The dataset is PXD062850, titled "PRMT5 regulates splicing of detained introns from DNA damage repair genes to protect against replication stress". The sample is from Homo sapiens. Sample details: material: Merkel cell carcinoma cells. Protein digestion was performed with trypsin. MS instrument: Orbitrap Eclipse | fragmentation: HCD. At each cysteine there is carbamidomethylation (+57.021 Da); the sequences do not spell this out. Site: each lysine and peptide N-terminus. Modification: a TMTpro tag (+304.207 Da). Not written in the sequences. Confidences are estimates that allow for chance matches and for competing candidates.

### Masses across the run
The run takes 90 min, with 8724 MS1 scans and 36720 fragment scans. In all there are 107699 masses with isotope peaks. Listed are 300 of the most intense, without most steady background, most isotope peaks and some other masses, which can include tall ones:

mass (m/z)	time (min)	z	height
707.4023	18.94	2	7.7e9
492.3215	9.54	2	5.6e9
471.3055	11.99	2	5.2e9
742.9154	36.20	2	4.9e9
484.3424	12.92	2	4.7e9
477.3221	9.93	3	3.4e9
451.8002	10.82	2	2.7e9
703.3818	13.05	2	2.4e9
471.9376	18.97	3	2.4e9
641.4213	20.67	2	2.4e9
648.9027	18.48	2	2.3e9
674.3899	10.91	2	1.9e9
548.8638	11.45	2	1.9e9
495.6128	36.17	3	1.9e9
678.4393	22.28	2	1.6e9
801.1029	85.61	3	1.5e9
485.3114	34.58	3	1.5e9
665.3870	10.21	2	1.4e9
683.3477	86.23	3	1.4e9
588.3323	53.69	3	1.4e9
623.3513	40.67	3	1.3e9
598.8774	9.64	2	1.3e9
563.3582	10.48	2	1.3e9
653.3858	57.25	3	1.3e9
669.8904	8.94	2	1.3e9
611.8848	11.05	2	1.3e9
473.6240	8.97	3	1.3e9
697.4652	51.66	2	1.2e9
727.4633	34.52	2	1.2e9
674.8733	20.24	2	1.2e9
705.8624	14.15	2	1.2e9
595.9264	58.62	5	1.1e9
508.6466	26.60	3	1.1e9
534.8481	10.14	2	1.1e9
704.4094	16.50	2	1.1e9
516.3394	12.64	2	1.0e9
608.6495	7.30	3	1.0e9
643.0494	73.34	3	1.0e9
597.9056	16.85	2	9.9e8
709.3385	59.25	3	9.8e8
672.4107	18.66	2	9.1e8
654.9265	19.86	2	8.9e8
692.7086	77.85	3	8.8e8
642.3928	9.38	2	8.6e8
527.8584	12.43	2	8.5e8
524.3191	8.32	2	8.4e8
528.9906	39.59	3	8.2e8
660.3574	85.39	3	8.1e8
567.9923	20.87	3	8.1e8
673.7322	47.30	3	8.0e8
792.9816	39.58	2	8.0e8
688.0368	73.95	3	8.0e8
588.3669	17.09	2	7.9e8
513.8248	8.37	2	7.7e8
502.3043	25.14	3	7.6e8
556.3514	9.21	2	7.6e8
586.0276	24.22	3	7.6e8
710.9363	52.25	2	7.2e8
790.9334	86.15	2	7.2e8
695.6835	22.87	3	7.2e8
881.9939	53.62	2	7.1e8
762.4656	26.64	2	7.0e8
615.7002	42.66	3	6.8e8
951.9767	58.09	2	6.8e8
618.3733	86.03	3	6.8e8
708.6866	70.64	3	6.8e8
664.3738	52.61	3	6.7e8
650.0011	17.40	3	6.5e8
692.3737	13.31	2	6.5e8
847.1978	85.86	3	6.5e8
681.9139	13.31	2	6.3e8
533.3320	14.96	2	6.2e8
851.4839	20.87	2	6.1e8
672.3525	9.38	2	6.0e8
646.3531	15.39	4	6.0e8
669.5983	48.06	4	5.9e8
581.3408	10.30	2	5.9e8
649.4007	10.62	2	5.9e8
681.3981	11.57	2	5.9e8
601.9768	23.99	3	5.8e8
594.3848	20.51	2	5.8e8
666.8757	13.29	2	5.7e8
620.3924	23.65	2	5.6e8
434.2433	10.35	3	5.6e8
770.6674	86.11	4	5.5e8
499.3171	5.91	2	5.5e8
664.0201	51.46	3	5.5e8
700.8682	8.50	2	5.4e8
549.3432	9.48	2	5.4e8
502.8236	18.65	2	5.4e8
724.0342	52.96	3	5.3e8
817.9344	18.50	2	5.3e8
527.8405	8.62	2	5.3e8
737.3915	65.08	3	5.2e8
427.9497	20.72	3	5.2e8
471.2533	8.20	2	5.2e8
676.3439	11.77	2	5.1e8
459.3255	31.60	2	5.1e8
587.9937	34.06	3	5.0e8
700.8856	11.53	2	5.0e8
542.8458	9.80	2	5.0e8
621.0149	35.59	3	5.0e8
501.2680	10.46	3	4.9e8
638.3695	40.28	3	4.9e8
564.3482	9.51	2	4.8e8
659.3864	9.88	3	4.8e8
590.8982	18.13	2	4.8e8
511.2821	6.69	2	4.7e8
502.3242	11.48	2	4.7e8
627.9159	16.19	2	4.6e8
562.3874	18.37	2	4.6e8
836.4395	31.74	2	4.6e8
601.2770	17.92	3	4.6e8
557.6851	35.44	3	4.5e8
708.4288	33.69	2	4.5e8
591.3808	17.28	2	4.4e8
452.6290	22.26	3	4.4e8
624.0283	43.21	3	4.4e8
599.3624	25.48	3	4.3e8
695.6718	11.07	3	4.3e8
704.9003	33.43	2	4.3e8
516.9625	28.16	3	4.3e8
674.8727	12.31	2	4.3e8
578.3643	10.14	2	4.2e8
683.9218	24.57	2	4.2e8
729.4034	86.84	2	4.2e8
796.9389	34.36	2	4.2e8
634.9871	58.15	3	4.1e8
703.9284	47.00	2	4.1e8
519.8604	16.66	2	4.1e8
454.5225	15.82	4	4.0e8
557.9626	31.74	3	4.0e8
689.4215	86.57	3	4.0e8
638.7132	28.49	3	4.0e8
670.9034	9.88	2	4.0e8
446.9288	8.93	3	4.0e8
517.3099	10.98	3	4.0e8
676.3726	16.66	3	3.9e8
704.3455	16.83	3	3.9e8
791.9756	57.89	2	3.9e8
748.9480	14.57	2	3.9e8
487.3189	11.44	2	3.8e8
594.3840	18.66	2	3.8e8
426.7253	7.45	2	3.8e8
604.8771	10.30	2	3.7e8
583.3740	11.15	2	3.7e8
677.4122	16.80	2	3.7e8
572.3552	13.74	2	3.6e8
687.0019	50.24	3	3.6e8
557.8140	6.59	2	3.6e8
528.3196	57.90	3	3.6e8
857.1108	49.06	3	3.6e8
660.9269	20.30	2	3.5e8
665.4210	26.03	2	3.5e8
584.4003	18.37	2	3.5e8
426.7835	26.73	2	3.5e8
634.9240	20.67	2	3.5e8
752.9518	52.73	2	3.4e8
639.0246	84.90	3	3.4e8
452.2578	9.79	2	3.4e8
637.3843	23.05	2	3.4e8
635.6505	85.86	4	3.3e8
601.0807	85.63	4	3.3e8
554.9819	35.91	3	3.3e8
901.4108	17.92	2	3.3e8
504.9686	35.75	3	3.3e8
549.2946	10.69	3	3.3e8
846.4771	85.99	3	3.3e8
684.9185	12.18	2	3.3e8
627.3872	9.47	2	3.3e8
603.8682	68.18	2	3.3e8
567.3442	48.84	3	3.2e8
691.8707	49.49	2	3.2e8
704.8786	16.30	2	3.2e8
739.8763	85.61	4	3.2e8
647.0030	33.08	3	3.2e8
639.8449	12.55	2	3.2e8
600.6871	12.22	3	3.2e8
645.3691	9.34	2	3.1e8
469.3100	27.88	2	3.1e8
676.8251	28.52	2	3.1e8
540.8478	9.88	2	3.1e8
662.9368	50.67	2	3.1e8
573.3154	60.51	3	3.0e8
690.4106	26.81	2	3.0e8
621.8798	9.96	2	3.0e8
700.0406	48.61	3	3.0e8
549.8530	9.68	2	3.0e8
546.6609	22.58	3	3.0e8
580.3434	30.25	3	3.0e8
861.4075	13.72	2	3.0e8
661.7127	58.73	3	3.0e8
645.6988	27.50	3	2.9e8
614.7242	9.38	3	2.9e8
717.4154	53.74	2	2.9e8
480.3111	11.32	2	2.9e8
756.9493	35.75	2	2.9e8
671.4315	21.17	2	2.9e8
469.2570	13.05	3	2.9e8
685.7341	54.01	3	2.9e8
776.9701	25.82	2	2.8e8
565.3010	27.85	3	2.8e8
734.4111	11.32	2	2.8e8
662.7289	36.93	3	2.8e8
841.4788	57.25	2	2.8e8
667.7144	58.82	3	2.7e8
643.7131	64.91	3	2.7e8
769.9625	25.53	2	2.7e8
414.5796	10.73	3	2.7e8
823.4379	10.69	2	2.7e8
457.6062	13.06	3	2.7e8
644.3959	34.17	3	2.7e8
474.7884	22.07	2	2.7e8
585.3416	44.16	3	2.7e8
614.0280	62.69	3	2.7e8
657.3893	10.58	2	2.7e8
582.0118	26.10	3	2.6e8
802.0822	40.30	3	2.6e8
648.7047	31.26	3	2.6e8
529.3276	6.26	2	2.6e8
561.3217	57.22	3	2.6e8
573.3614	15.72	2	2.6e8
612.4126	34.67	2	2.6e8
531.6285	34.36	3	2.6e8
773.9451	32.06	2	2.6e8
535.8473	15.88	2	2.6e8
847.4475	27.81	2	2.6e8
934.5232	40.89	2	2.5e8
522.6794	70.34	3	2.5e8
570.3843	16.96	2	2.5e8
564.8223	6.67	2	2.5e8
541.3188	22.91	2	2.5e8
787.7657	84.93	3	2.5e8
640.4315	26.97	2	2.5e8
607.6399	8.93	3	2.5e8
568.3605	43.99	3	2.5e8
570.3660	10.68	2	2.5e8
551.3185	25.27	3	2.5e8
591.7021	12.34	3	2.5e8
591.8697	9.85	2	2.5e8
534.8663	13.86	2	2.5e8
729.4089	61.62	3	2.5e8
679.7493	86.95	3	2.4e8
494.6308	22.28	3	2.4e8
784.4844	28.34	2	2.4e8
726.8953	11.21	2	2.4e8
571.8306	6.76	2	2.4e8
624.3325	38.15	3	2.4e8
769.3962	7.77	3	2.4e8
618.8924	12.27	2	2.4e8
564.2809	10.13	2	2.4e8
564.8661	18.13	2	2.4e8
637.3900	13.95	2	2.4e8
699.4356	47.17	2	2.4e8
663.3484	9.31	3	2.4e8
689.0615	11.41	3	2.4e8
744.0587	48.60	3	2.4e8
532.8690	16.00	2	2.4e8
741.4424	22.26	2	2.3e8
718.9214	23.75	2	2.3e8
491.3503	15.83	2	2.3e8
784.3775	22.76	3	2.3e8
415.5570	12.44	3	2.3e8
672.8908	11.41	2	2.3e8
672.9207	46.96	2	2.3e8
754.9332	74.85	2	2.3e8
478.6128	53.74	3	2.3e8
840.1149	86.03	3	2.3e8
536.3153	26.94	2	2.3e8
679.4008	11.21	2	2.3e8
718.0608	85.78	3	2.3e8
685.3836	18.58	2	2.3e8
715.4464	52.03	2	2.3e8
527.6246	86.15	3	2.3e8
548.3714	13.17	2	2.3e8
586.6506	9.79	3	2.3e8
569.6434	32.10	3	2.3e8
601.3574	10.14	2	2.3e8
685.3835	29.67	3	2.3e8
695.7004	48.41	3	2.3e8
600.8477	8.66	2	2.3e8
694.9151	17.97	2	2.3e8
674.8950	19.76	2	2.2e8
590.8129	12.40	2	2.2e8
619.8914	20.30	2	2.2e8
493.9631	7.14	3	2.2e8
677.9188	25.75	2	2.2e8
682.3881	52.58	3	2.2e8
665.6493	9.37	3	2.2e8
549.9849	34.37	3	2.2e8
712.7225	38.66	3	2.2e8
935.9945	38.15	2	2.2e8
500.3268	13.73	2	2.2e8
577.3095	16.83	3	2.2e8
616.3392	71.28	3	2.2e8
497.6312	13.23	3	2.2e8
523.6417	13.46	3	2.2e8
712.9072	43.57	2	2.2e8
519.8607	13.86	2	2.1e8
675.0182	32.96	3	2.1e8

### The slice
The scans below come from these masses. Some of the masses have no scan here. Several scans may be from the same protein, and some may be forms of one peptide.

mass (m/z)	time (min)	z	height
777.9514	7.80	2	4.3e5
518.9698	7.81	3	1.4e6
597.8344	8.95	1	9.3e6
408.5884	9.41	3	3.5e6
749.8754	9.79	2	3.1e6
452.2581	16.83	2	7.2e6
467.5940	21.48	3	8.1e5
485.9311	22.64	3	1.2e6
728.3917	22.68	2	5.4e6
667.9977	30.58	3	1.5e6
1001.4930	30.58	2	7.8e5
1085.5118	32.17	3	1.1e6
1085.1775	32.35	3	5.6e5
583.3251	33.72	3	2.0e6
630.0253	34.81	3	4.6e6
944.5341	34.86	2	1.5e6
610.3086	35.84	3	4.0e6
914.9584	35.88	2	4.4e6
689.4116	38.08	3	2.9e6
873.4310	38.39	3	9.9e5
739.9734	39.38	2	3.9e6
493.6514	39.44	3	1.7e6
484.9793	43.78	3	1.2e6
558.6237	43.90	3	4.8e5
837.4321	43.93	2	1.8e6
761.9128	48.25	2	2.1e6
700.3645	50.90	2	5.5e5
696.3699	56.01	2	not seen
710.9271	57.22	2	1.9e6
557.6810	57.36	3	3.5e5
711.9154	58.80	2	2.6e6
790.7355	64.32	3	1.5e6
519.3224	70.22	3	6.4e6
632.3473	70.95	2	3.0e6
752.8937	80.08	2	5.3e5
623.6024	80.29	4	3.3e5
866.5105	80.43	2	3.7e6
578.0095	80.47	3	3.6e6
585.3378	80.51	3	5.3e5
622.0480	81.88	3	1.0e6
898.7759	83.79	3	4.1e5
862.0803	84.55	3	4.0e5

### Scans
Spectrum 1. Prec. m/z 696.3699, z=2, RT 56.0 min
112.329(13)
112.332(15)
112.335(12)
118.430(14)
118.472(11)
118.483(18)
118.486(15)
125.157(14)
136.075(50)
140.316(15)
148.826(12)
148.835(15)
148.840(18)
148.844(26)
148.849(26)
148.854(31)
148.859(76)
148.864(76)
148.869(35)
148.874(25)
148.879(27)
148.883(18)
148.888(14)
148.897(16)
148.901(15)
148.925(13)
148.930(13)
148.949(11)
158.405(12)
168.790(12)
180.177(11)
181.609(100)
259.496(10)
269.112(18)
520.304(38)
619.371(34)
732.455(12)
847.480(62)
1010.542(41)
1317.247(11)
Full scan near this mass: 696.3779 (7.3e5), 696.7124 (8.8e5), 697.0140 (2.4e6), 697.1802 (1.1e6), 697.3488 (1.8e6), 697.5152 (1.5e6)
Annotated peaks: 269.112 [y2 +SY] | 520.304 [b2 +SQ] | 619.371 [b3 +V] | 732.455 [b4 +L] | 847.480 [b5 +D] | 1010.542 [b6 +Y] | 136.075 [imm Y]
Best match: SQVLDYLSY
Certainty: 99%
Source protein: Prolyl 4-hydroxylase subunit alpha-2 (P4HA2, O15460)

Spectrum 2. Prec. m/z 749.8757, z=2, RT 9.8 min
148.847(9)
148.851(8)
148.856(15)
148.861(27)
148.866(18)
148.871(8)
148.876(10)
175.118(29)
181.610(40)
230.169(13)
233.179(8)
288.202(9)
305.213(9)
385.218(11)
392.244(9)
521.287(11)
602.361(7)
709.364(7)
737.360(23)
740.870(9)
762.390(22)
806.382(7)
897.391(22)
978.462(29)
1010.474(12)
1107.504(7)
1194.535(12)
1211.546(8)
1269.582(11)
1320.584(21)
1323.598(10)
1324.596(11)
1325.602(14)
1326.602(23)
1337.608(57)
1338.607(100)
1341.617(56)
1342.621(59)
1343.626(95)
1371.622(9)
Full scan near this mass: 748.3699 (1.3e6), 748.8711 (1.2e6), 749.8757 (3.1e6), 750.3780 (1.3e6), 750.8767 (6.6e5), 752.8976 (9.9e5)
Annotated peaks: 175.118 [y1 +R] | 288.202 [y2 +I] | 602.361 [y5 +LSN] | 762.390 [y6 +C] | 978.462 [y8 +SE] | 1107.504 [y9 +E] | 392.244 [b1 +S] | 521.287 [b2 +E] | 737.360 [b4 +SE] | 897.391 [b5 +C] | 1010.474 [b6 +L] | 1211.546 [b8 +SN] | 385.218 [y3-NH3] | 709.364 [a4] | 740.870 [prec-H2O++] | 305.213 [tag ion]
Best match: SESECLSNIR
Certainty: 99%
Source protein: Isoform 5 of Rho guanine nucleotide exchange factor 7 (ARHGEF7, Q14155-5) (or a close relative)

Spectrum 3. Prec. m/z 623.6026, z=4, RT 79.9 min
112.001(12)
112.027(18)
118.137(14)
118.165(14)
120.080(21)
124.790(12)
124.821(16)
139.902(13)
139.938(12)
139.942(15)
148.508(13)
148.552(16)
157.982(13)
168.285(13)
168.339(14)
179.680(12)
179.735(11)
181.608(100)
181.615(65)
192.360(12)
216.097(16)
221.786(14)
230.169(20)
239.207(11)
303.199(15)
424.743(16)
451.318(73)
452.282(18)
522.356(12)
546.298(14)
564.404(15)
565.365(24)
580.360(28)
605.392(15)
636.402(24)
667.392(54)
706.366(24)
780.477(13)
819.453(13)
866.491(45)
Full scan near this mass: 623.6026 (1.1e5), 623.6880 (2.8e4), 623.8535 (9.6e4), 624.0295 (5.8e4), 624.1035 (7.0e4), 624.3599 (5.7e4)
Annotated peaks: 451.318 [y1 +K] | 580.360 [y2 +E] | 667.392 [y3 +S] | 780.477 [y4 +I] | 452.282 [b1 +F] | 565.365 [b2 +L] | 636.402 [b3 +A] | 866.491 [b5 +TE] | 120.080 [imm F]
Best match: FLATEVSQFSPSLISEK
Certainty: 99%
Source protein: Metal transporter CNNM4 (CNNM4, Q6P4Q7)

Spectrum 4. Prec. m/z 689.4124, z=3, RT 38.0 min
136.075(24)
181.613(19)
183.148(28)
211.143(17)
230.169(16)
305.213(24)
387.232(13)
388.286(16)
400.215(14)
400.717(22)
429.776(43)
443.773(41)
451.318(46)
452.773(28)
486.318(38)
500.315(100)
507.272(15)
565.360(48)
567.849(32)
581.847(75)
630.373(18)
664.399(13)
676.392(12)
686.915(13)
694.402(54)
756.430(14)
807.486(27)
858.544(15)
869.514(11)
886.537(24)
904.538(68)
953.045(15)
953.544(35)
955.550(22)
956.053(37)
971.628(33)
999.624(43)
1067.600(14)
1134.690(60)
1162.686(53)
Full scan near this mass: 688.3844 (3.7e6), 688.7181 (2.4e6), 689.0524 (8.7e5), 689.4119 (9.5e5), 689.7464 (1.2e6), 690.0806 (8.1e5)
Annotated peaks: 451.318 [y1 +K] | 565.360 [y2 +N] | 694.402 [y3 +E] | 807.486 [y4 +L] | 904.538 [y5 +P] | 452.773 [y5++] | 1067.600 [y6 +Y] | 387.232 [b4++] | 886.537 [b5 +L] | 443.773 [b5++] | 999.624 [b6 +L] | 500.315 [b6++] | 1162.686 [b7 +Y] | 581.847 [b7++] | 630.373 [b8++ +P] | 686.915 [b9++ +L] | 676.392 [y3-H2O] | 756.430 [b4-NH3] | 869.514 [b5-NH3] | 858.544 [a5] | 971.628 [a6] | 1134.690 [a7] | 183.148 [internal-PL-CO] | 211.143 [internal-PL] | 136.075 [imm Y] | 305.213 [tag ion]
Best match: RPSQLLYPLENK
Certainty: 99%
Source protein: rRNA N(6)-adenosine-methyltransferase ZCCHC4 (ZCCHC4, Q9H5U6)

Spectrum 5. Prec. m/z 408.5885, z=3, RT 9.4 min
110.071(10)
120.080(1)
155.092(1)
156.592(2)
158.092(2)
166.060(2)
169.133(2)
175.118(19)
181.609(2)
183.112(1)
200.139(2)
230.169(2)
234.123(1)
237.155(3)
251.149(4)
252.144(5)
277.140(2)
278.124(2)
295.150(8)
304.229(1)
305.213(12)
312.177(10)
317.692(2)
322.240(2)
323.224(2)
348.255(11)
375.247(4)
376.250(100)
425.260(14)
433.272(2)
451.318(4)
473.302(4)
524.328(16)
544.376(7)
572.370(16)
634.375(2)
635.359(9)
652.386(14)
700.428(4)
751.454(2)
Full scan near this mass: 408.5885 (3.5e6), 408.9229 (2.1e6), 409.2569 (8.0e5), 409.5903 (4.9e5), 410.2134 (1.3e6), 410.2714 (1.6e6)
Annotated peaks: 175.118 [y1 +R] | 312.177 [y2 +H] | 156.592 [y2++] | 425.260 [y3 +I] | 524.328 [y4 +V] | 652.386 [y5 +Q] | 751.454 [y6 +V] | 376.250 [b1 +A] | 473.302 [b2 +P] | 572.370 [b3 +V] | 700.428 [b4 +Q] | 158.092 [y1-NH3] | 295.150 [y2-NH3] | 635.359 [y5-NH3] | 348.255 [a1] | 544.376 [a3] | 251.149 [internal-IH] | 110.071 [imm H] | 305.213 [tag ion]
Best match: APVQVIHR
Certainty: 99%
Source protein: Proteasomal ATPase-associated factor 1 (PAAF1, Q9BRP4)

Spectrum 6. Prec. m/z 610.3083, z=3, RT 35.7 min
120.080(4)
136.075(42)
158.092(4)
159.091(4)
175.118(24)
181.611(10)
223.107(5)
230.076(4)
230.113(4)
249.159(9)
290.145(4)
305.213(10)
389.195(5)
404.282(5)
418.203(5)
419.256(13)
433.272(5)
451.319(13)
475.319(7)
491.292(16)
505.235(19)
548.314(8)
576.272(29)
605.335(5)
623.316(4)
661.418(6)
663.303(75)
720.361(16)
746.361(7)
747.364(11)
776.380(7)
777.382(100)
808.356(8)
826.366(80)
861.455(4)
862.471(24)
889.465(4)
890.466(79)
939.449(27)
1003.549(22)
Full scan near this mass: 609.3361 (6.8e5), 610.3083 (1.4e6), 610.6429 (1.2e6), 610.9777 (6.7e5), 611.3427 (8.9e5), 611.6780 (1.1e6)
Annotated peaks: 175.118 [y1 +R] | 290.145 [y2 +D] | 418.203 [y3 +Q] | 505.235 [y4 +S] | 576.272 [y5 +A] | 663.303 [y6 +S] | 826.366 [y7 +Y] | 939.449 [y8 +L] | 491.292 [b1 +W] | 548.314 [b2 +G] | 605.335 [b3 +G] | 720.361 [b4 +D] | 777.382 [b5 +G] | 890.466 [b6 +L] | 1003.549 [b7 +L] | 158.092 [y1-NH3] | 808.356 [y7-H2O] | 862.471 [a6] | 230.076 [internal-GGD] | 136.075 [imm Y] | 159.091 [imm W] | 305.213 [tag ion]
Best match: WGGDGLLYSASQDR
Certainty: 99%
Source protein: Notchless protein homolog 1 (NLE1, Q9NVX2)

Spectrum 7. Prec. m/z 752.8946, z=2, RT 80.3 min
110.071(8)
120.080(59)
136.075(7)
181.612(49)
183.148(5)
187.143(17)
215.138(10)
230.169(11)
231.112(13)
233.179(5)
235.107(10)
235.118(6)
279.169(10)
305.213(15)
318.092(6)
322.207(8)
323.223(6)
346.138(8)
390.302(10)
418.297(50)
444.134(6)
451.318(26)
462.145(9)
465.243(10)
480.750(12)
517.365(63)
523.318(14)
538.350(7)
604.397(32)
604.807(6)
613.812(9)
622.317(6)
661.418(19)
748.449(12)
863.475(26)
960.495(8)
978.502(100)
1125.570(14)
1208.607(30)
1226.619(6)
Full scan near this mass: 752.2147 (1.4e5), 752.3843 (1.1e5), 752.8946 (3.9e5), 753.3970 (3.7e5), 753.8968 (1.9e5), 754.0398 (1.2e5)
Annotated peaks: 279.169 [y2 +LF] | 418.297 [b1 +L] | 517.365 [b2 +V] | 604.397 [b3 +S] | 661.418 [b4 +G] | 748.449 [b5 +S] | 863.475 [b6 +D] | 978.502 [b7 +D] | 1125.570 [b8 +F] | 1226.619 [b9 +T] | 960.495 [b7-H2O] | 1208.607 [b9-H2O] | 390.302 [a1] | 187.143 [internal-TL-CO] | 215.138 [internal-TL] | 318.092 [internal-SDD] | 120.080 [imm F] | 305.213 [tag ion]
Best match: LVSGSDDFTLF
Certainty: 99%
Source protein: Notchless protein homolog 1 (NLE1, Q9NVX2)

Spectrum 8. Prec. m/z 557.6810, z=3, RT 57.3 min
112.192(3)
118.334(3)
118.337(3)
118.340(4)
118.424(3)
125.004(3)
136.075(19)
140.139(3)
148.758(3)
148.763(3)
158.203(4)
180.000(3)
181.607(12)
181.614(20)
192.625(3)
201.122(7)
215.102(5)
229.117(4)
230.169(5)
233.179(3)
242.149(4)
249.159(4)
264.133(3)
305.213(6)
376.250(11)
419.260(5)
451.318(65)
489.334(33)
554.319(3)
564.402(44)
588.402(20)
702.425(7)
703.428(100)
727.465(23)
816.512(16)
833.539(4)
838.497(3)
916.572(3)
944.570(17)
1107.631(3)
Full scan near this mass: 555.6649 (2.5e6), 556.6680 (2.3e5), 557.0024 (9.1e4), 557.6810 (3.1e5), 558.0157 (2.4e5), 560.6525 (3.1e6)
Annotated peaks: 451.318 [y1 +K] | 564.402 [y2 +I] | 727.465 [y3 +Y] | 376.250 [b1 +A] | 489.334 [b2 +L] | 588.402 [b3 +V] | 703.428 [b4 +D] | 816.512 [b5 +L] | 944.570 [b6 +Q] | 1107.631 [b7 +Y] | 838.497 [y4-NH3] | 916.572 [a6] | 201.122 [internal-DL-CO] | 215.102 [internal-VD] | 229.117 [internal-DL] | 242.149 [internal-LQ] | 136.075 [imm Y] | 305.213 [tag ion]
Best match: ALVDLQYIK
Certainty: 99%
Source protein: Metal transporter CNNM4 (CNNM4, Q6P4Q7)

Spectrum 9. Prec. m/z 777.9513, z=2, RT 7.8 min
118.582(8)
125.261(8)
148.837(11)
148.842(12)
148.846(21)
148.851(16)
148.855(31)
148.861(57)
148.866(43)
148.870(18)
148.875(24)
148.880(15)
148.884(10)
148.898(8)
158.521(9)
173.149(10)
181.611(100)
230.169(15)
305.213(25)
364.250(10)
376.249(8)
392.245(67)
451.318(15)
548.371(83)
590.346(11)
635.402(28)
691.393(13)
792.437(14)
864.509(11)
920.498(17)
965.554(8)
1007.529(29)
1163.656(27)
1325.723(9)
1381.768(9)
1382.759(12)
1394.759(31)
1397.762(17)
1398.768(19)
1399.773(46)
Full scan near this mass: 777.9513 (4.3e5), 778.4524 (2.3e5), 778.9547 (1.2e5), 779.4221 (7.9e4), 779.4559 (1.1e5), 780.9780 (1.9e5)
Annotated peaks: 451.318 [y1 +K] | 548.371 [y2 +P] | 635.402 [y3 +S] | 864.509 [y5 +TQ] | 965.554 [y6 +T] | 1163.656 [y8 +PT] | 392.245 [b1 +S] | 590.346 [b3 +PT] | 691.393 [b4 +T] | 792.437 [b5 +T] | 920.498 [b6 +Q] | 1007.529 [b7 +S] | 364.250 [a1] | 305.213 [tag ion]
Best match: SPTTTQSPK
Certainty: 99%
Source protein: E3 ubiquitin-protein ligase TRIP12 (TRIP12, Q14669)

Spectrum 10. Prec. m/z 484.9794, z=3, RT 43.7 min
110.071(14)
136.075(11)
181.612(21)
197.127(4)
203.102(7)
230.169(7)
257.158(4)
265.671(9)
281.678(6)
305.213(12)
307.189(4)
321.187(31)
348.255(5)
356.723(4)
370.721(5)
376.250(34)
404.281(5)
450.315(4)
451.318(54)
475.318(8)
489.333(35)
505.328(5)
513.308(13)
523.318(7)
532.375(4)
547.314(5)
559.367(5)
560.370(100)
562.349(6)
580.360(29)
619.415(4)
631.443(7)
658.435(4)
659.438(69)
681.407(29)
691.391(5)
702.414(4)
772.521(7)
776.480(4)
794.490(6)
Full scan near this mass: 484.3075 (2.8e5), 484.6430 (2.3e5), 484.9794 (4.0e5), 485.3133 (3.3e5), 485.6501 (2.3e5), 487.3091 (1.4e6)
Annotated peaks: 451.318 [y1 +K] | 580.360 [y2 +E] | 681.407 [y3 +T] | 794.490 [y4 +L] | 376.250 [b1 +A] | 489.333 [b2 +L] | 560.370 [b3 +A] | 659.438 [b4 +V] | 772.521 [b5 +L] | 562.349 [y2-H2O] | 281.678 [y2-H2O++] | 776.480 [y4-H2O] | 348.255 [a1] | 532.375 [a3] | 631.443 [a4] | 305.213 [tag ion]
Best match: ALAVLTEK
Certainty: 99%
Source protein: GRIP and coiled-coil domain-containing protein 1 (GCC1, Q96CN9)

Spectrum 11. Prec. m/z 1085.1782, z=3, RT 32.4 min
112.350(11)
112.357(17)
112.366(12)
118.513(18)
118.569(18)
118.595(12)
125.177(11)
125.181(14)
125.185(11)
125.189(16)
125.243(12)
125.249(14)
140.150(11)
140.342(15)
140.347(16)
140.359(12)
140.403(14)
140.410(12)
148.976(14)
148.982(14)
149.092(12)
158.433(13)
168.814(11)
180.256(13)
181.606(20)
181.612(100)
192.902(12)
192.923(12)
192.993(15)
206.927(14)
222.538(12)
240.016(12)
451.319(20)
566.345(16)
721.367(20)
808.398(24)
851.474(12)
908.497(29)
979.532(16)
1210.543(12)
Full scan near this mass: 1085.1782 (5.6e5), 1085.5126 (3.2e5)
Annotated peaks: 451.319 [y1 +K] | 566.345 [y2 +D] | 851.474 [y5 +GEV] | 908.497 [y6 +G] | 979.532 [y7 +A] | 721.367 [b4] | 808.398 [b5 +S] | 1210.543 [b8 +WSE]
Best match: SEEASWSESGVSSSSGDGPFAGGEVDK
Certainty: 90%
Source protein: GRIP and coiled-coil domain-containing protein 1 (GCC1, Q96CN9)

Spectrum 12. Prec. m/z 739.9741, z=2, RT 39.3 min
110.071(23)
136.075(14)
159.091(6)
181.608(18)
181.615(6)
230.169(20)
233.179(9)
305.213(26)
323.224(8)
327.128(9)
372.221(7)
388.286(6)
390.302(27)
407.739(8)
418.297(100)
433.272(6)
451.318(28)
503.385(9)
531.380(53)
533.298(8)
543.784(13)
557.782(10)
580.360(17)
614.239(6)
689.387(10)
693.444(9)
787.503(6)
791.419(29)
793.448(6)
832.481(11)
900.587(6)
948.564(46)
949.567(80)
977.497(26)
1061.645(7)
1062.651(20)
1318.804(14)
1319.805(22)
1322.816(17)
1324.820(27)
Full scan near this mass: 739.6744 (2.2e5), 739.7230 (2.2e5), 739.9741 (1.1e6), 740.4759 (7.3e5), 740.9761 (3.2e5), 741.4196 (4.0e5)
Annotated peaks: 451.318 [y1 +K] | 580.360 [y2 +E] | 693.444 [y3 +I] | 948.564 [y6 +PGT] | 1061.645 [y7 +L] | 418.297 [b1 +L] | 531.380 [b2 +L] | 390.302 [a1] | 503.385 [a2] | 305.213 [tag ion]
Best match: LLPGTIEK
Certainty: 99%
Source protein: Isoform 5 of Rho guanine nucleotide exchange factor 7 (ARHGEF7, Q14155-5) (or a close relative)

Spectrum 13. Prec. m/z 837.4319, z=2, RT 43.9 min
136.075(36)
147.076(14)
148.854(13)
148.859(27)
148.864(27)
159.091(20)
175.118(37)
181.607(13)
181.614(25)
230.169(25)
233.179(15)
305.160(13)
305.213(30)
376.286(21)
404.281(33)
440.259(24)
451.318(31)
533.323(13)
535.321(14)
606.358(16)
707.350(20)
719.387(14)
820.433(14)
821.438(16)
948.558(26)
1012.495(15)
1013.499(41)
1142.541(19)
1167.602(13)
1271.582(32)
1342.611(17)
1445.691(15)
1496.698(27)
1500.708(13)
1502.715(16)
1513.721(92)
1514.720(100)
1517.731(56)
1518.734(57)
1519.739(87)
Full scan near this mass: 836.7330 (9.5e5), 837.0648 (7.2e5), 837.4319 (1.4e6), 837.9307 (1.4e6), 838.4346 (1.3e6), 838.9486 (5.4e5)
Annotated peaks: 175.118 [y1 +R] | 1012.495 [y8] | 404.281 [b1 +V] | 533.323 [b2 +E] | 719.387 [b4 +EG] | 305.160 [y2-NH3] | 376.286 [a1] | 136.075 [imm Y] | 159.091 [imm W] | 305.213 [tag ion]
Best match: VEEGVNAYWFR
Certainty: 99%
Source protein: Immunoglobulin superfamily containing leucine-rich repeat protein 2 (ISLR2, Q6UXK2)

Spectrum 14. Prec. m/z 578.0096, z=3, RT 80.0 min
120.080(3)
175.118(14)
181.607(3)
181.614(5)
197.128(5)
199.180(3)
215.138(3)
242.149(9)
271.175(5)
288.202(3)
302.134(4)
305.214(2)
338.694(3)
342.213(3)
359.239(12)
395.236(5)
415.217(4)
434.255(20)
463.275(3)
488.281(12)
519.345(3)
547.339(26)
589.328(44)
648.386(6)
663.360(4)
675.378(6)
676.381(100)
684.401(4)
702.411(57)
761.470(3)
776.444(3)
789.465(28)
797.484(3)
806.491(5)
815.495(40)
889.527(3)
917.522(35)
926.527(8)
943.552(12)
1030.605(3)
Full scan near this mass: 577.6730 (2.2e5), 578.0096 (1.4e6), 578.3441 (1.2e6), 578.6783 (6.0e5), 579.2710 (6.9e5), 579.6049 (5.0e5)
Annotated peaks: 175.118 [y1 +R] | 288.202 [y2 +I] | 359.239 [y3 +A] | 488.281 [y4 +E] | 589.328 [y5 +T] | 702.411 [y6 +L] | 815.495 [y7 +I] | 943.552 [y8 +Q] | 434.255 [b1 +E] | 547.339 [b2 +L] | 676.381 [b3 +E] | 789.465 [b4 +L] | 917.522 [b5 +Q] | 1030.605 [b6 +I] | 271.175 [y2-NH3] | 342.213 [y3-NH3] | 684.401 [y6-H2O] | 797.484 [y7-H2O] | 926.527 [y8-NH3] | 463.275 [y8-H2O++] | 519.345 [a2] | 648.386 [a3] | 761.470 [a4] | 889.527 [a5] | 197.128 [internal-LT-H2O] | 215.138 [internal-LT] | 242.149 [internal-LQ] | 302.134 [internal-TEA] | 415.217 [internal-LTEA] | 305.214 [tag ion]
Best match: ELELQILTEAIR
Certainty: 99%
Source protein: Isoform 5 of Rho guanine nucleotide exchange factor 7 (ARHGEF7, Q14155-5) (or a close relative)

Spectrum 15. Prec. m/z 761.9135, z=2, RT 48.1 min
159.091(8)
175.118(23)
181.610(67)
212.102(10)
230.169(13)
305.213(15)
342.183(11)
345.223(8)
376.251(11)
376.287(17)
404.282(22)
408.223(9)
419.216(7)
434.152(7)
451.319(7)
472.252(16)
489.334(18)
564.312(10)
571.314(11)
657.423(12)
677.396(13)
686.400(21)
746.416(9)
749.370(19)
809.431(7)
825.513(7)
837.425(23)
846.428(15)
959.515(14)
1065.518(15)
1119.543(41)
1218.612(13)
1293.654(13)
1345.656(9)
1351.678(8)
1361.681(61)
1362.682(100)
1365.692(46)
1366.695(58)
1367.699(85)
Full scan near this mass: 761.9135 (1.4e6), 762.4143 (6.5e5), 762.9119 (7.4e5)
Annotated peaks: 175.118 [y1 +R] | 345.223 [y3 +IG] | 686.400 [y6 +PMI] | 846.428 [y7 +C] | 959.515 [y8 +L] | 1119.543 [y9 +C] | 404.282 [b1 +V] | 564.312 [b2 +C] | 677.396 [b3 +L] | 837.425 [b4 +C] | 1065.518 [b6 +PM] | 376.287 [a1] | 809.431 [a4] | 342.183 [internal-PMI] | 434.152 [internal-CLC] | 305.213 [tag ion]
Best match: VCLCPMIIGR
Certainty: 99%
Source protein: General transcription and DNA repair factor IIH helicase subunit XPD (ERCC2, P18074)

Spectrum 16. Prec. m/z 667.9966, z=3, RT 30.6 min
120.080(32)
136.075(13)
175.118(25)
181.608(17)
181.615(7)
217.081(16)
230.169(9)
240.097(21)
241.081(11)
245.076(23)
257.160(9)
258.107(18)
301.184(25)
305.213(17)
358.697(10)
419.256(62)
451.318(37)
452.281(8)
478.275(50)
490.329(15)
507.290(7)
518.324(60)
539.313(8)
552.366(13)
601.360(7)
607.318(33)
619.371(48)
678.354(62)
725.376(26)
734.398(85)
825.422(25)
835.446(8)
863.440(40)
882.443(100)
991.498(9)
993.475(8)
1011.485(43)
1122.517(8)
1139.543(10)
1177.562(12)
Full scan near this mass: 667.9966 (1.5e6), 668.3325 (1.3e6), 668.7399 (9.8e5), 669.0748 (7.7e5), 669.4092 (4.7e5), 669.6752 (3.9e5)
Annotated peaks: 175.118 [y1 +R] | 478.275 [y4 +GFV] | 607.318 [y5 +E] | 678.354 [y6 +A] | 825.422 [y7 +F] | 882.443 [y8 +G] | 1011.485 [y9 +E] | 1139.543 [y10 +Q] | 419.256 [b1 +N] | 518.324 [b2 +V] | 619.371 [b3 +T] | 734.398 [b4 +D] | 863.440 [b5 +E] | 991.498 [b6 +Q] | 1177.562 [b8 +EG] | 257.160 [y2-NH3] | 993.475 [y9-H2O] | 1122.517 [y10-NH3] | 601.360 [b3-H2O] | 490.329 [a2] | 835.446 [a5] | 217.081 [internal-TD] | 240.097 [internal-EQ-H2O] | 245.076 [internal-DE] | 258.107 [internal-EQ] | 120.080 [imm F] | 305.213 [tag ion]
Best match: NVTDEQEGFAEGFVR
Certainty: 99%
Source protein: Transcription factor Jun (JUN, P05412)

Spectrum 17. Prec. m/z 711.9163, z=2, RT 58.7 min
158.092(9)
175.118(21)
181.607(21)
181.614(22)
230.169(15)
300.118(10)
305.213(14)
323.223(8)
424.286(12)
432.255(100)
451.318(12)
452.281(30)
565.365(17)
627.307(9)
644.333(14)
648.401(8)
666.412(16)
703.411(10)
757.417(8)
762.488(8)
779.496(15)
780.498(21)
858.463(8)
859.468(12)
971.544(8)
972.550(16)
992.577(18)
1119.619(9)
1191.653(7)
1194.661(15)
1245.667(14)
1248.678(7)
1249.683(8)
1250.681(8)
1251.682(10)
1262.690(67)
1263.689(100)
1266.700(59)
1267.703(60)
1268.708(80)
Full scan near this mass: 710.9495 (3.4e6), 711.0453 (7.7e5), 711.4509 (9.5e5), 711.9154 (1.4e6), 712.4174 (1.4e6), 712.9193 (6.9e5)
Annotated peaks: 175.118 [y1 +R] | 432.255 [y4 +SLG] | 644.333 [y6 +PD] | 757.417 [y7 +L] | 858.463 [y8 +T] | 971.544 [y9 +L] | 452.281 [b1 +F] | 565.365 [b2 +L] | 666.412 [b3 +T] | 779.496 [b4 +L] | 158.092 [y1-NH3] | 627.307 [y6-NH3] | 648.401 [b3-H2O] | 424.286 [a1] | 300.118 [internal-PDS] | 305.213 [tag ion]
Best match: FLTLPDSLGR
Certainty: 99%
Source protein: GRIP and coiled-coil domain-containing protein 1 (GCC1, Q96CN9)

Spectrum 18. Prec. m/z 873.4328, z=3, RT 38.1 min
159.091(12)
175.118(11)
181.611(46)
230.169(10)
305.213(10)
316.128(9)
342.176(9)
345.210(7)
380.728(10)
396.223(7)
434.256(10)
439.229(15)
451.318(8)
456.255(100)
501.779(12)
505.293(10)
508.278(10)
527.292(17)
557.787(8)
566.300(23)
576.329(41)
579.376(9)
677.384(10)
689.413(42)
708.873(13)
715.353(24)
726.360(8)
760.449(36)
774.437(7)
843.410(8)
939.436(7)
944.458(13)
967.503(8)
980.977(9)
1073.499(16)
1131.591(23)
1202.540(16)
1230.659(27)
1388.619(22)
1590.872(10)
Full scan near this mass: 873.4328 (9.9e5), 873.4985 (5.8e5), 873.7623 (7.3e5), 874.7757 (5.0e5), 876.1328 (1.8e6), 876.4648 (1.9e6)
Annotated peaks: 175.118 [y1 +R] | 456.255 [y4 +PPS] | 527.292 [y5 +A] | 715.353 [y7 +GM] | 843.410 [y8 +Q] | 944.458 [y9 +T] | 1073.499 [y10 +E] | 1202.540 [y11 +E] | 1388.619 [y12 +W] | 434.256 [b1 +E] | 505.293 [b2 +A] | 576.329 [b3 +A] | 689.413 [b4 +L] | 760.449 [b5 +A] | 1131.591 [b8 +NQE] | 1230.659 [b9 +V] | 342.176 [y3-NH3] | 439.229 [y4-NH3] | 316.128 [internal-WE] | 159.091 [imm W] | 305.213 [tag ion]
Best match: EAALANQEVWEETQGMAPPSR
Certainty: 99%
Source protein: HAUS augmin-like complex subunit 8 (HAUS8, Q9BT25)

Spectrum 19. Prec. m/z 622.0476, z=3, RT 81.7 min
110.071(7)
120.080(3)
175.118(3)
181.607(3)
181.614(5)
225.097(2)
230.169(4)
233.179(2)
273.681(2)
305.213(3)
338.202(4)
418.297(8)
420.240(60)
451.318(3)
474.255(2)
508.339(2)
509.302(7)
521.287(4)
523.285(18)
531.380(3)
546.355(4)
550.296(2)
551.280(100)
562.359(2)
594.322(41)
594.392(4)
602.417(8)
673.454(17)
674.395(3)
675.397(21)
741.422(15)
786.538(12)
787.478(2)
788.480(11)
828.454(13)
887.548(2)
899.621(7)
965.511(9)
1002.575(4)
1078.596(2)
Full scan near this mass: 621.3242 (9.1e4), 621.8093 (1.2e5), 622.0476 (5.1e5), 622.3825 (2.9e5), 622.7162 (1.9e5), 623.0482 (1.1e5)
Annotated peaks: 175.118 [y1 +R] | 741.422 [y6] | 828.454 [y7 +S] | 965.511 [y8 +H] | 1078.596 [y9 +L] | 418.297 [b1 +L] | 531.380 [b2 +L] | 602.417 [b3 +A] | 673.454 [b4 +A] | 786.538 [b5 +L] | 899.621 [b6 +L] | 562.359 [b8++ +HS] | 474.255 [y8-H2O++] | 110.071 [imm H] | 305.213 [tag ion]
Best match: LLAALLHSPQLVER
Certainty: 99%
Source protein: Protein NCBP2AS2 (NCBP2AS2, Q69YL0)

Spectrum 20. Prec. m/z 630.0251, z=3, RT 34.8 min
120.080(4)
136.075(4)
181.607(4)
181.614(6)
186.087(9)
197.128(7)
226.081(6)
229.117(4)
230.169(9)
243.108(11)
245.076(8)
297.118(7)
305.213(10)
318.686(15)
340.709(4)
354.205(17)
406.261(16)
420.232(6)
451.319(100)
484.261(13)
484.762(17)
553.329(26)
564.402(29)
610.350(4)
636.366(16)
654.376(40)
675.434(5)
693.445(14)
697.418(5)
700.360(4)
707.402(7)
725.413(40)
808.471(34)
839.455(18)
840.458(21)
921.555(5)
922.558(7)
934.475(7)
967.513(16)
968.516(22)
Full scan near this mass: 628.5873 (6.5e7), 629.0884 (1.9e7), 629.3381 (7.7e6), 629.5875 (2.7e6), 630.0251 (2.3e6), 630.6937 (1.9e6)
Annotated peaks: 451.319 [y1 +K] | 564.402 [y2 +I] | 693.445 [y3 +E] | 808.471 [y4 +D] | 921.555 [y5 +I] | 406.261 [b1 +T] | 553.329 [b2 +F] | 654.376 [b3 +T] | 725.413 [b4 +A] | 839.455 [b5 +N] | 967.513 [b6 +Q] | 675.434 [y3-H2O] | 636.366 [b3-H2O] | 707.402 [b4-H2O] | 697.418 [a4] | 186.087 [internal-AN] | 229.117 [internal-ID] | 243.108 [internal-NQ] | 245.076 [internal-DE] | 120.080 [imm F] | 305.213 [tag ion]
Best match: TFTANQIDEIK
Certainty: 99%
Source protein: Actin-related protein 6 (ACTR6, Q9GZN1)

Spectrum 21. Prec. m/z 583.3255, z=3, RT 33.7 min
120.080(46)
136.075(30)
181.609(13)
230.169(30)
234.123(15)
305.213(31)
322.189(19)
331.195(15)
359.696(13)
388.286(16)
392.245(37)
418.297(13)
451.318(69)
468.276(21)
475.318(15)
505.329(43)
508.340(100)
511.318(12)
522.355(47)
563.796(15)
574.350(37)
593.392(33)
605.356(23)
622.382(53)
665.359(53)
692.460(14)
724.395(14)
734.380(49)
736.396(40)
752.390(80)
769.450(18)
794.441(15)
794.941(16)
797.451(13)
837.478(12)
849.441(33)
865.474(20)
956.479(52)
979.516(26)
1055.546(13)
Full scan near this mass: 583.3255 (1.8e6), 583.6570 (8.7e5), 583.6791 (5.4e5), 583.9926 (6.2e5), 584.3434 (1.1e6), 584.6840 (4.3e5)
Annotated peaks: 451.318 [y1 +K] | 508.340 [y2 +G] | 622.382 [y3 +N] | 769.450 [y4 +F] | 392.245 [b1 +S] | 505.329 [b2 +L] | 665.359 [b3 +C] | 752.390 [b4 +S] | 865.474 [b5 +L] | 979.516 [b6 +N] | 605.356 [y3-NH3] | 734.380 [b4-H2O] | 724.395 [a4] | 837.478 [a5] | 120.080 [imm F] | 305.213 [tag ion]
Best match: SLCSLNFNGK
Certainty: 99%
Source protein: Lethal(3)malignant brain tumor-like protein 4 (L3MBTL4, Q8NA19)

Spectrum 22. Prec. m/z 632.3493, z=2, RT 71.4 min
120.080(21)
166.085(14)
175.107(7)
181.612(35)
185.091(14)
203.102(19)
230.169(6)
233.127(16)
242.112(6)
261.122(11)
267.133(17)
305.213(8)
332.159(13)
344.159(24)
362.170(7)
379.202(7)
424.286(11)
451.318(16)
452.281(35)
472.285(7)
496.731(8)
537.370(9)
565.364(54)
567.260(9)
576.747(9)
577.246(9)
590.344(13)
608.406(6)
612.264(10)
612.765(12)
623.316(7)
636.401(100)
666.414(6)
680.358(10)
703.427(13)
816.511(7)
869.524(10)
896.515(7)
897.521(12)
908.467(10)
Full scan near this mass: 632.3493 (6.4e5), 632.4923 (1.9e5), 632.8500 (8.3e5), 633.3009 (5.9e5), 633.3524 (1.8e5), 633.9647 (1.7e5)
Annotated peaks: 166.085 [y1 +F] | 267.133 [y2 +T] | 452.281 [b1 +F] | 565.364 [b2 +L] | 636.401 [b3 +A] | 896.515 [b5 +PY] | 424.286 [a1] | 537.370 [a2] | 608.406 [a3] | 175.107 [internal-TT-CO] | 185.091 [internal-TT-H2O] | 203.102 [internal-TT] | 233.127 [internal-PY-CO] | 261.122 [internal-PY] | 332.159 [internal-APY] | 344.159 [internal-PYT-H2O] | 362.170 [internal-PYT] | 120.080 [imm F] | 305.213 [tag ion]
Best match: FLAPYTTF
Certainty: 99%
Source protein: Proteasomal ATPase-associated factor 1 (PAAF1, Q9BRP4)

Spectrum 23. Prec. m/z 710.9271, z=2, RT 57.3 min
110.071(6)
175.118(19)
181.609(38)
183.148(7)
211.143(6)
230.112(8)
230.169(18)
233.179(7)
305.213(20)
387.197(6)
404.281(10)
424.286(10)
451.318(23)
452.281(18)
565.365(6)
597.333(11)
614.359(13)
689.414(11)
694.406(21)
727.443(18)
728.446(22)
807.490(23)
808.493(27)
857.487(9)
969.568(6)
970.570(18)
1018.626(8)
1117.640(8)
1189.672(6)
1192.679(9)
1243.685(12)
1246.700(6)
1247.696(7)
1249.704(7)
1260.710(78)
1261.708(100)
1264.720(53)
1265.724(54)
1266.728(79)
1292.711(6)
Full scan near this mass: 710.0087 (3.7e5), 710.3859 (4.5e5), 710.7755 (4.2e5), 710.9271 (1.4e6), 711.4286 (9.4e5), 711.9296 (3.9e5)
Annotated peaks: 175.118 [y1 +R] | 614.359 [y5] | 727.443 [y6 +L] | 969.568 [y8 +IE] | 452.281 [b1 +F] | 565.365 [b2 +I] | 694.406 [b3 +E] | 807.490 [b4 +L] | 387.197 [y3-NH3] | 597.333 [y5-NH3] | 424.286 [a1] | 305.213 [tag ion]
Best match: FIELPLTQR
Certainty: 99%
Source protein: rRNA N(6)-adenosine-methyltransferase ZCCHC4 (ZCCHC4, Q9H5U6)

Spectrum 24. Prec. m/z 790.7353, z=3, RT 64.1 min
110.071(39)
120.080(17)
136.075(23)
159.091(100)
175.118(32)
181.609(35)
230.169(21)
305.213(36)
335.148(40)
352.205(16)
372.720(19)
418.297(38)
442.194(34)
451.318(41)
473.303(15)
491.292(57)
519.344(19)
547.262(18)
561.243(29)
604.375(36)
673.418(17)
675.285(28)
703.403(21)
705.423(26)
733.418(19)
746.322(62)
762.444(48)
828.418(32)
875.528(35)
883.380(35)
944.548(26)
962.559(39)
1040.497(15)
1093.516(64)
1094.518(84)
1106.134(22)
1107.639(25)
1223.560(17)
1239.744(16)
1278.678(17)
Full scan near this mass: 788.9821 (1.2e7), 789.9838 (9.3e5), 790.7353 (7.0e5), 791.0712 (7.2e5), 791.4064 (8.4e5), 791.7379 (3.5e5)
Annotated peaks: 175.118 [y1 +R] | 335.148 [y2 +C] | 561.243 [y4 +PE] | 675.285 [y5 +N] | 746.322 [y6 +A] | 883.380 [y7 +H] | 442.194 [y7++] | 1093.516 [y9 +PL] | 547.262 [y9++] | 491.292 [b1 +W] | 604.375 [b2 +I] | 705.423 [b3 +T] | 762.444 [b4 +G] | 875.528 [b5 +L] | 962.559 [b6 +S] | 944.548 [b6-H2O] | 110.071 [imm H] | 159.091 [imm W] | 305.213 [tag ion] | 1094.518 [y9 13C]
Best match: WITGLSWEPLHANPECR
Certainty: 99%
Source protein: Notchless protein homolog 1 (NLE1, Q9NVX2)

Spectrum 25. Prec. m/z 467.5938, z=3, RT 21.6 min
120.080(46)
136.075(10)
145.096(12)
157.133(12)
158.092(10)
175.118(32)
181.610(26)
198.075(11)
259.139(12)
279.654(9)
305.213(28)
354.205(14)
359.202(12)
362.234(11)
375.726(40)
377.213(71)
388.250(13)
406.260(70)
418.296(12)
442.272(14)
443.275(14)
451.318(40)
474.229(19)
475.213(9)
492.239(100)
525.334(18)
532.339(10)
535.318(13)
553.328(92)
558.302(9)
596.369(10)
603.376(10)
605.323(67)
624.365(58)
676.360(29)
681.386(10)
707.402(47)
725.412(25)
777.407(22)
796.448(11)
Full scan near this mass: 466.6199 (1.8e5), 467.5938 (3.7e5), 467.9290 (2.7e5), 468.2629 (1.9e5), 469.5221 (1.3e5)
Annotated peaks: 175.118 [y1 +R] | 377.213 [y3 +TT] | 492.239 [y4 +D] | 605.323 [y5 +L] | 676.360 [y6 +A] | 777.407 [y7 +T] | 406.260 [b1 +T] | 553.328 [b2 +F] | 624.365 [b3 +A] | 725.412 [b4 +T] | 796.448 [b5 +A] | 158.092 [y1-NH3] | 259.139 [y2-NH3] | 359.202 [y3-H2O] | 474.229 [y4-H2O] | 475.213 [y4-NH3] | 535.318 [b2-H2O] | 707.402 [b4-H2O] | 525.334 [a2] | 596.369 [a3] | 120.080 [imm F] | 305.213 [tag ion]
Best match: TFATALDTTR
Certainty: 99%
Source protein: HAUS augmin-like complex subunit 8 (HAUS8, Q9BT25)

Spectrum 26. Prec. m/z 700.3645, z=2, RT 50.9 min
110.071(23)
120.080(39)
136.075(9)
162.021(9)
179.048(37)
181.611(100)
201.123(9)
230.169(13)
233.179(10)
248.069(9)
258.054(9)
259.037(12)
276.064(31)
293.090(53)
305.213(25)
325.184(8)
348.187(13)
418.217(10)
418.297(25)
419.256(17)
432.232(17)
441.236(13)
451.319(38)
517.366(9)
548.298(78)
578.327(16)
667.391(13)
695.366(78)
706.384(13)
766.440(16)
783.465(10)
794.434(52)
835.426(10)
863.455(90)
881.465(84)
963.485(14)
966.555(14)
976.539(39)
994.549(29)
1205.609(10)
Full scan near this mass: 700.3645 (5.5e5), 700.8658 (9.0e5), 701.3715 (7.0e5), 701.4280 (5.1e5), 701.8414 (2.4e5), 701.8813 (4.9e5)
Annotated peaks: 179.048 [y1 +C] | 293.090 [y2 +N] | 419.256 [b1 +N] | 548.298 [b2 +E] | 695.366 [b3 +F] | 794.434 [b4 +V] | 881.465 [b5 +S] | 994.549 [b6 +L] | 276.064 [y2-NH3] | 863.455 [b5-H2O] | 976.539 [b6-H2O] | 766.440 [a4] | 966.555 [a6] | 201.123 [internal-SL] | 120.080 [imm F] | 305.213 [tag ion]
Best match: NEFVSLINC
Certainty: 99%
Source protein: Double-stranded RNA-binding protein Staufen homolog 1 (STAU1, O95793)

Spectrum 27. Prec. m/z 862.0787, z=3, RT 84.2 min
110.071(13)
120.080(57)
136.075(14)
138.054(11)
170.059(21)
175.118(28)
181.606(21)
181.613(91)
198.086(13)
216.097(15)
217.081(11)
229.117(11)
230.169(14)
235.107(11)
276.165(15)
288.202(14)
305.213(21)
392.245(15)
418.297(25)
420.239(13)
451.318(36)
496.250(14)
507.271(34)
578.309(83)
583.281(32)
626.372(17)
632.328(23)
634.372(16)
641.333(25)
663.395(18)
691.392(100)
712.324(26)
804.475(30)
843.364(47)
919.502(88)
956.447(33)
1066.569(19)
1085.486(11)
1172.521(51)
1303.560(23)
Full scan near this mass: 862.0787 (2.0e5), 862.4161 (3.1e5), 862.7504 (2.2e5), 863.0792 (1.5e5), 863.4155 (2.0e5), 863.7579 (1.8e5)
Annotated peaks: 175.118 [y1 +R] | 276.165 [y2 +T] | 496.250 [y4 +GY] | 583.281 [y5 +S] | 712.324 [y6 +E] | 843.364 [y7 +M] | 956.447 [y8 +I] | 1085.486 [y9 +E] | 1172.521 [y10 +S] | 1303.560 [y11 +M] | 392.245 [b1 +S] | 507.271 [b2 +D] | 578.309 [b3 +A] | 691.392 [b4 +I] | 804.475 [b5 +L] | 919.502 [b6 +D] | 1066.569 [b7 +F] | 663.395 [a4] | 198.086 [internal-NT-H2O] | 216.097 [internal-NT] | 217.081 [internal-SE] | 229.117 [internal-LD] | 120.080 [imm F] | 136.075 [imm Y] | 305.213 [tag ion]
Best match: SDAILDFNTMSEIMESGYTR
Certainty: 99%
Source protein: Metal transporter CNNM4 (CNNM4, Q6P4Q7)

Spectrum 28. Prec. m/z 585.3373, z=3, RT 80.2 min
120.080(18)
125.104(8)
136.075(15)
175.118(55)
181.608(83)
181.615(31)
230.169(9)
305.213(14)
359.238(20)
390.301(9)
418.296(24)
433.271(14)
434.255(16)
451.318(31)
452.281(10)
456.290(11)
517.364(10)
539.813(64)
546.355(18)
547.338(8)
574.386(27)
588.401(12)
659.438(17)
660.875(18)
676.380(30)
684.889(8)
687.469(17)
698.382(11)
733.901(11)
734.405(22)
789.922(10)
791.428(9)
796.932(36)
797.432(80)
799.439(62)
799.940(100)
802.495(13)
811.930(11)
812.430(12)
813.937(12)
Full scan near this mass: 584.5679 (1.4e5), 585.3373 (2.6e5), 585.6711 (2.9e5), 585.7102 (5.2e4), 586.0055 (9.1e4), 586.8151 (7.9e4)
Annotated peaks: 175.118 [y1 +R] | 539.813 [y6++] | 660.875 [y8++ +LE] | 434.255 [b1 +E] | 547.338 [b2 +L] | 676.380 [b3 +E] | 305.213 [tag ion]
Best match: ELEEKADRR
Certainty: 40%
Competing matches: anything else (60%)

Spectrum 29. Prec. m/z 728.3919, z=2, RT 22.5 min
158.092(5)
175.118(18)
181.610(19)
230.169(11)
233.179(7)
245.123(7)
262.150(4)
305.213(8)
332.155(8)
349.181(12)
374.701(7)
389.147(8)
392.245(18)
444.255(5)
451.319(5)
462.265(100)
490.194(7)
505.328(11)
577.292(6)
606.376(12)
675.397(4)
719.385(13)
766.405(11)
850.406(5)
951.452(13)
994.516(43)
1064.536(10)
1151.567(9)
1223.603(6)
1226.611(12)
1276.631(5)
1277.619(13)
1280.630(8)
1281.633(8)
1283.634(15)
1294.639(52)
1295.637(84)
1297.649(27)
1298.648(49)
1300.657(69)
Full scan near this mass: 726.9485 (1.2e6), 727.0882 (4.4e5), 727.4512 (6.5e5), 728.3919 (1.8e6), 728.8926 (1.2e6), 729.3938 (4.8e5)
Annotated peaks: 175.118 [y1 +R] | 262.150 [y2 +S] | 349.181 [y3 +S] | 462.265 [y4 +I] | 577.292 [y5 +D] | 850.406 [y7 +CL] | 951.452 [y8 +T] | 1064.536 [y9 +I] | 392.245 [b1 +S] | 505.328 [b2 +I] | 606.376 [b3 +T] | 766.405 [b4 +C] | 994.516 [b6 +LD] | 158.092 [y1-NH3] | 245.123 [y2-NH3] | 332.155 [y3-NH3] | 444.255 [y4-H2O] | 719.385 [prec-H2O++] | 389.147 [internal-CLD] | 490.194 [internal-TCLD] | 305.213 [tag ion]
Best match: SITCLDISSR
Certainty: 99%
Source protein: Proteasomal ATPase-associated factor 1 (PAAF1, Q9BRP4)

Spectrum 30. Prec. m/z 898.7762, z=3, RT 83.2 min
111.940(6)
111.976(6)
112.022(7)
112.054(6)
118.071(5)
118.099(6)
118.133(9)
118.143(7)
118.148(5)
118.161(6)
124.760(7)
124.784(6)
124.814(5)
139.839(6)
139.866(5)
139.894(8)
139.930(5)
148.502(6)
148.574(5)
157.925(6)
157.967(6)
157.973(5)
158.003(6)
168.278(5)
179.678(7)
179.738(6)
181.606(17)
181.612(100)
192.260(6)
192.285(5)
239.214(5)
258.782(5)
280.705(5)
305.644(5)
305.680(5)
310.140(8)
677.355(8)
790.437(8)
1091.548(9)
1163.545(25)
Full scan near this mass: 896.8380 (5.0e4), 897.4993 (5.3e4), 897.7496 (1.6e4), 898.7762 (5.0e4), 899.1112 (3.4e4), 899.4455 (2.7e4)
Annotated peaks: 1163.545 [y10] | 677.355 [b3 +AWD] | 790.437 [b4 +L] | 1091.548 [b6 +WD]
Best match: AWDLWDPETLPAEYCLPSAR
Certainty: 60%
Competing matches: anything else (40%)
Source protein: L-fucose kinase (FCSK, Q8N0W3), if the peptide is right

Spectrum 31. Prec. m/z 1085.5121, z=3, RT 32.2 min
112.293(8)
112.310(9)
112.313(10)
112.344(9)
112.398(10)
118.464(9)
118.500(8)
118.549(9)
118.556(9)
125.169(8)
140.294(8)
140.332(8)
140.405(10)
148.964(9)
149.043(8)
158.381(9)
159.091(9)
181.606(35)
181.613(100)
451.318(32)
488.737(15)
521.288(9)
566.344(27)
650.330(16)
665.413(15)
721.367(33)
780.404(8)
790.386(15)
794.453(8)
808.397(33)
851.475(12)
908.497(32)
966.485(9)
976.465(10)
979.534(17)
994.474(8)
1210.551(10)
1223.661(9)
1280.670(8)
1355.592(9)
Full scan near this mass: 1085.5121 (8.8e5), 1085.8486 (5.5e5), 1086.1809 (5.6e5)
Annotated peaks: 451.318 [y1 +K] | 566.344 [y2 +D] | 665.413 [y3 +V] | 794.453 [y4 +E] | 851.475 [y5 +G] | 908.497 [y6 +G] | 979.534 [y7 +A] | 1223.661 [y9 +PF] | 1280.670 [y10 +G] | 521.288 [b2 +SE] | 650.330 [b3 +E] | 721.367 [b4 +A] | 808.397 [b5 +S] | 994.474 [b6 +W] | 1210.551 [b8 +SE] | 790.386 [b5-H2O] | 976.465 [b6-H2O] | 780.404 [a5] | 966.485 [a6] | 159.091 [imm W]
Best match: SEEASWSESGVSSSSGDGPFAGGEVDK with an M+1 precursor
Certainty: 99%
Source protein: GRIP and coiled-coil domain-containing protein 1 (GCC1, Q96CN9)

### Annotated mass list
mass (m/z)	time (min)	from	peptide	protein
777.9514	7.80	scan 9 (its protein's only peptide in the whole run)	SPTTTQSPK	TRIP12 (rests on one peptide)
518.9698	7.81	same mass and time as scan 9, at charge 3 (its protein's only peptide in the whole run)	SPTTTQSPK	TRIP12 (rests on one peptide)
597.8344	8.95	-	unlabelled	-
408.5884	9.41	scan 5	APVQVIHR	PAAF1
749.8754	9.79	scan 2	SESECLSNIR	ARHGEF7 (or a close relative)
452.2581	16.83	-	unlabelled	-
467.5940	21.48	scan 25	TFATALDTTR	HAUS8
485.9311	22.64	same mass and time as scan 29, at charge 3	SITCLDISSR	PAAF1
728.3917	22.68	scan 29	SITCLDISSR	PAAF1
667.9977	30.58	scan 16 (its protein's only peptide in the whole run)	NVTDEQEGFAEGFVR	JUN (rests on one peptide)
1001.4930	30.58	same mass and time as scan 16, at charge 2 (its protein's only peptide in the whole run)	NVTDEQEGFAEGFVR	JUN (rests on one peptide)
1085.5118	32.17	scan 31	SEEASWSESGVSSSSGDGPFAGGEVDK with an M+1 precursor	GCC1
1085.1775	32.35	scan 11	SEEASWSESGVSSSSGDGPFAGGEVDK	GCC1
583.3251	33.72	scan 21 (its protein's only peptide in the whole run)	SLCSLNFNGK	L3MBTL4 (rests on one peptide)
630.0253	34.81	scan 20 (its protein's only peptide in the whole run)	TFTANQIDEIK	ACTR6 (rests on one peptide)
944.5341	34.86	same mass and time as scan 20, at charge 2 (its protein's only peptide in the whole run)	TFTANQIDEIK	ACTR6 (rests on one peptide)
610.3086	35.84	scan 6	WGGDGLLYSASQDR	NLE1
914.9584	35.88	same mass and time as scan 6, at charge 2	WGGDGLLYSASQDR	NLE1
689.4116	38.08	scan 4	RPSQLLYPLENK	ZCCHC4
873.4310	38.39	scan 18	EAALANQEVWEETQGMAPPSR	HAUS8
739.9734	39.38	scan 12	LLPGTIEK	ARHGEF7 (or a close relative)
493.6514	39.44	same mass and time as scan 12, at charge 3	LLPGTIEK	ARHGEF7 (or a close relative)
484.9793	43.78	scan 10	ALAVLTEK	GCC1
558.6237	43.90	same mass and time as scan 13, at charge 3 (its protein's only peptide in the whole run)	VEEGVNAYWFR	ISLR2 (rests on one peptide)
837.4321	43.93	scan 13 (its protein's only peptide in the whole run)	VEEGVNAYWFR	ISLR2 (rests on one peptide)
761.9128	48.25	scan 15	VCLCPMIIGR	ERCC2
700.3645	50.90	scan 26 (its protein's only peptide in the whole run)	NEFVSLINC	STAU1 (rests on one peptide)
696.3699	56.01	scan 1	SQVLDYLSY	P4HA2
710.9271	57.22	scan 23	FIELPLTQR	ZCCHC4
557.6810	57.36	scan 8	ALVDLQYIK	CNNM4
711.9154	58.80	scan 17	FLTLPDSLGR	GCC1
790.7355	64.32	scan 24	WITGLSWEPLHANPECR	NLE1
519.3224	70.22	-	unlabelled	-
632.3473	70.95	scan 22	FLAPYTTF	PAAF1
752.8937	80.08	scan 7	LVSGSDDFTLF	NLE1
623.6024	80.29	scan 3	FLATEVSQFSPSLISEK	CNNM4
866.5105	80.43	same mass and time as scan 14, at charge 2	ELELQILTEAIR	ARHGEF7 (or a close relative)
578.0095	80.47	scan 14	ELELQILTEAIR	ARHGEF7 (or a close relative)
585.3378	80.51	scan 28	ELEEKADRR (only a guess)	-
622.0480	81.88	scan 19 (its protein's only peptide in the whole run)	LLAALLHSPQLVER	NCBP2AS2 (rests on one peptide)
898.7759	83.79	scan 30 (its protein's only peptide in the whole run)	AWDLWDPETLPAEYCLPSAR (uncertain)	FCSK, if the peptide is right (rests on one peptide)
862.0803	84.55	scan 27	SDAILDFNTMSEIMESGYTR	CNNM4

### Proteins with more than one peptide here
- Scans 2, 12 and 14: 3 peptides of Isoform 5 of Rho guanine nucleotide exchange factor 7 (ARHGEF7, Q14155-5). These scans cover residues 48-55, 62-71 and 363-374 of its 731 residues. Each could also come from a close relative.
- Scans 3, 8 and 27: 3 peptides of Metal transporter CNNM4 (CNNM4, Q6P4Q7). These scans cover residues 388-407, 557-573 and 702-710 of its 775 residues.
- Scans 4 and 23: 2 peptides of rRNA N(6)-adenosine-methyltransferase ZCCHC4 (ZCCHC4, Q9H5U6). These scans cover residues 114-122 and 156-167 of its 513 residues.
- Scans 5, 22 and 29: 3 peptides of Proteasomal ATPase-associated factor 1 (PAAF1, Q9BRP4). These scans cover residues 80-87, 94-103 and 313-320 of its 392 residues.
- Scans 6, 7 and 24: 3 peptides of Notchless protein homolog 1 (NLE1, Q9NVX2). These scans cover residues 201-217, 254-267 and 344-354 of its 485 residues.
- Scans 10, 11, 17 and 31: 3 peptides of GRIP and coiled-coil domain-containing protein 1 (GCC1, Q96CN9). These scans cover residues 130-156, 592-599 and 730-739 of its 775 residues.
- Scans 18 and 25: 2 peptides of HAUS augmin-like complex subunit 8 (HAUS8, Q9BT25). These scans cover residues 235-244 and 325-345 of its 410 residues.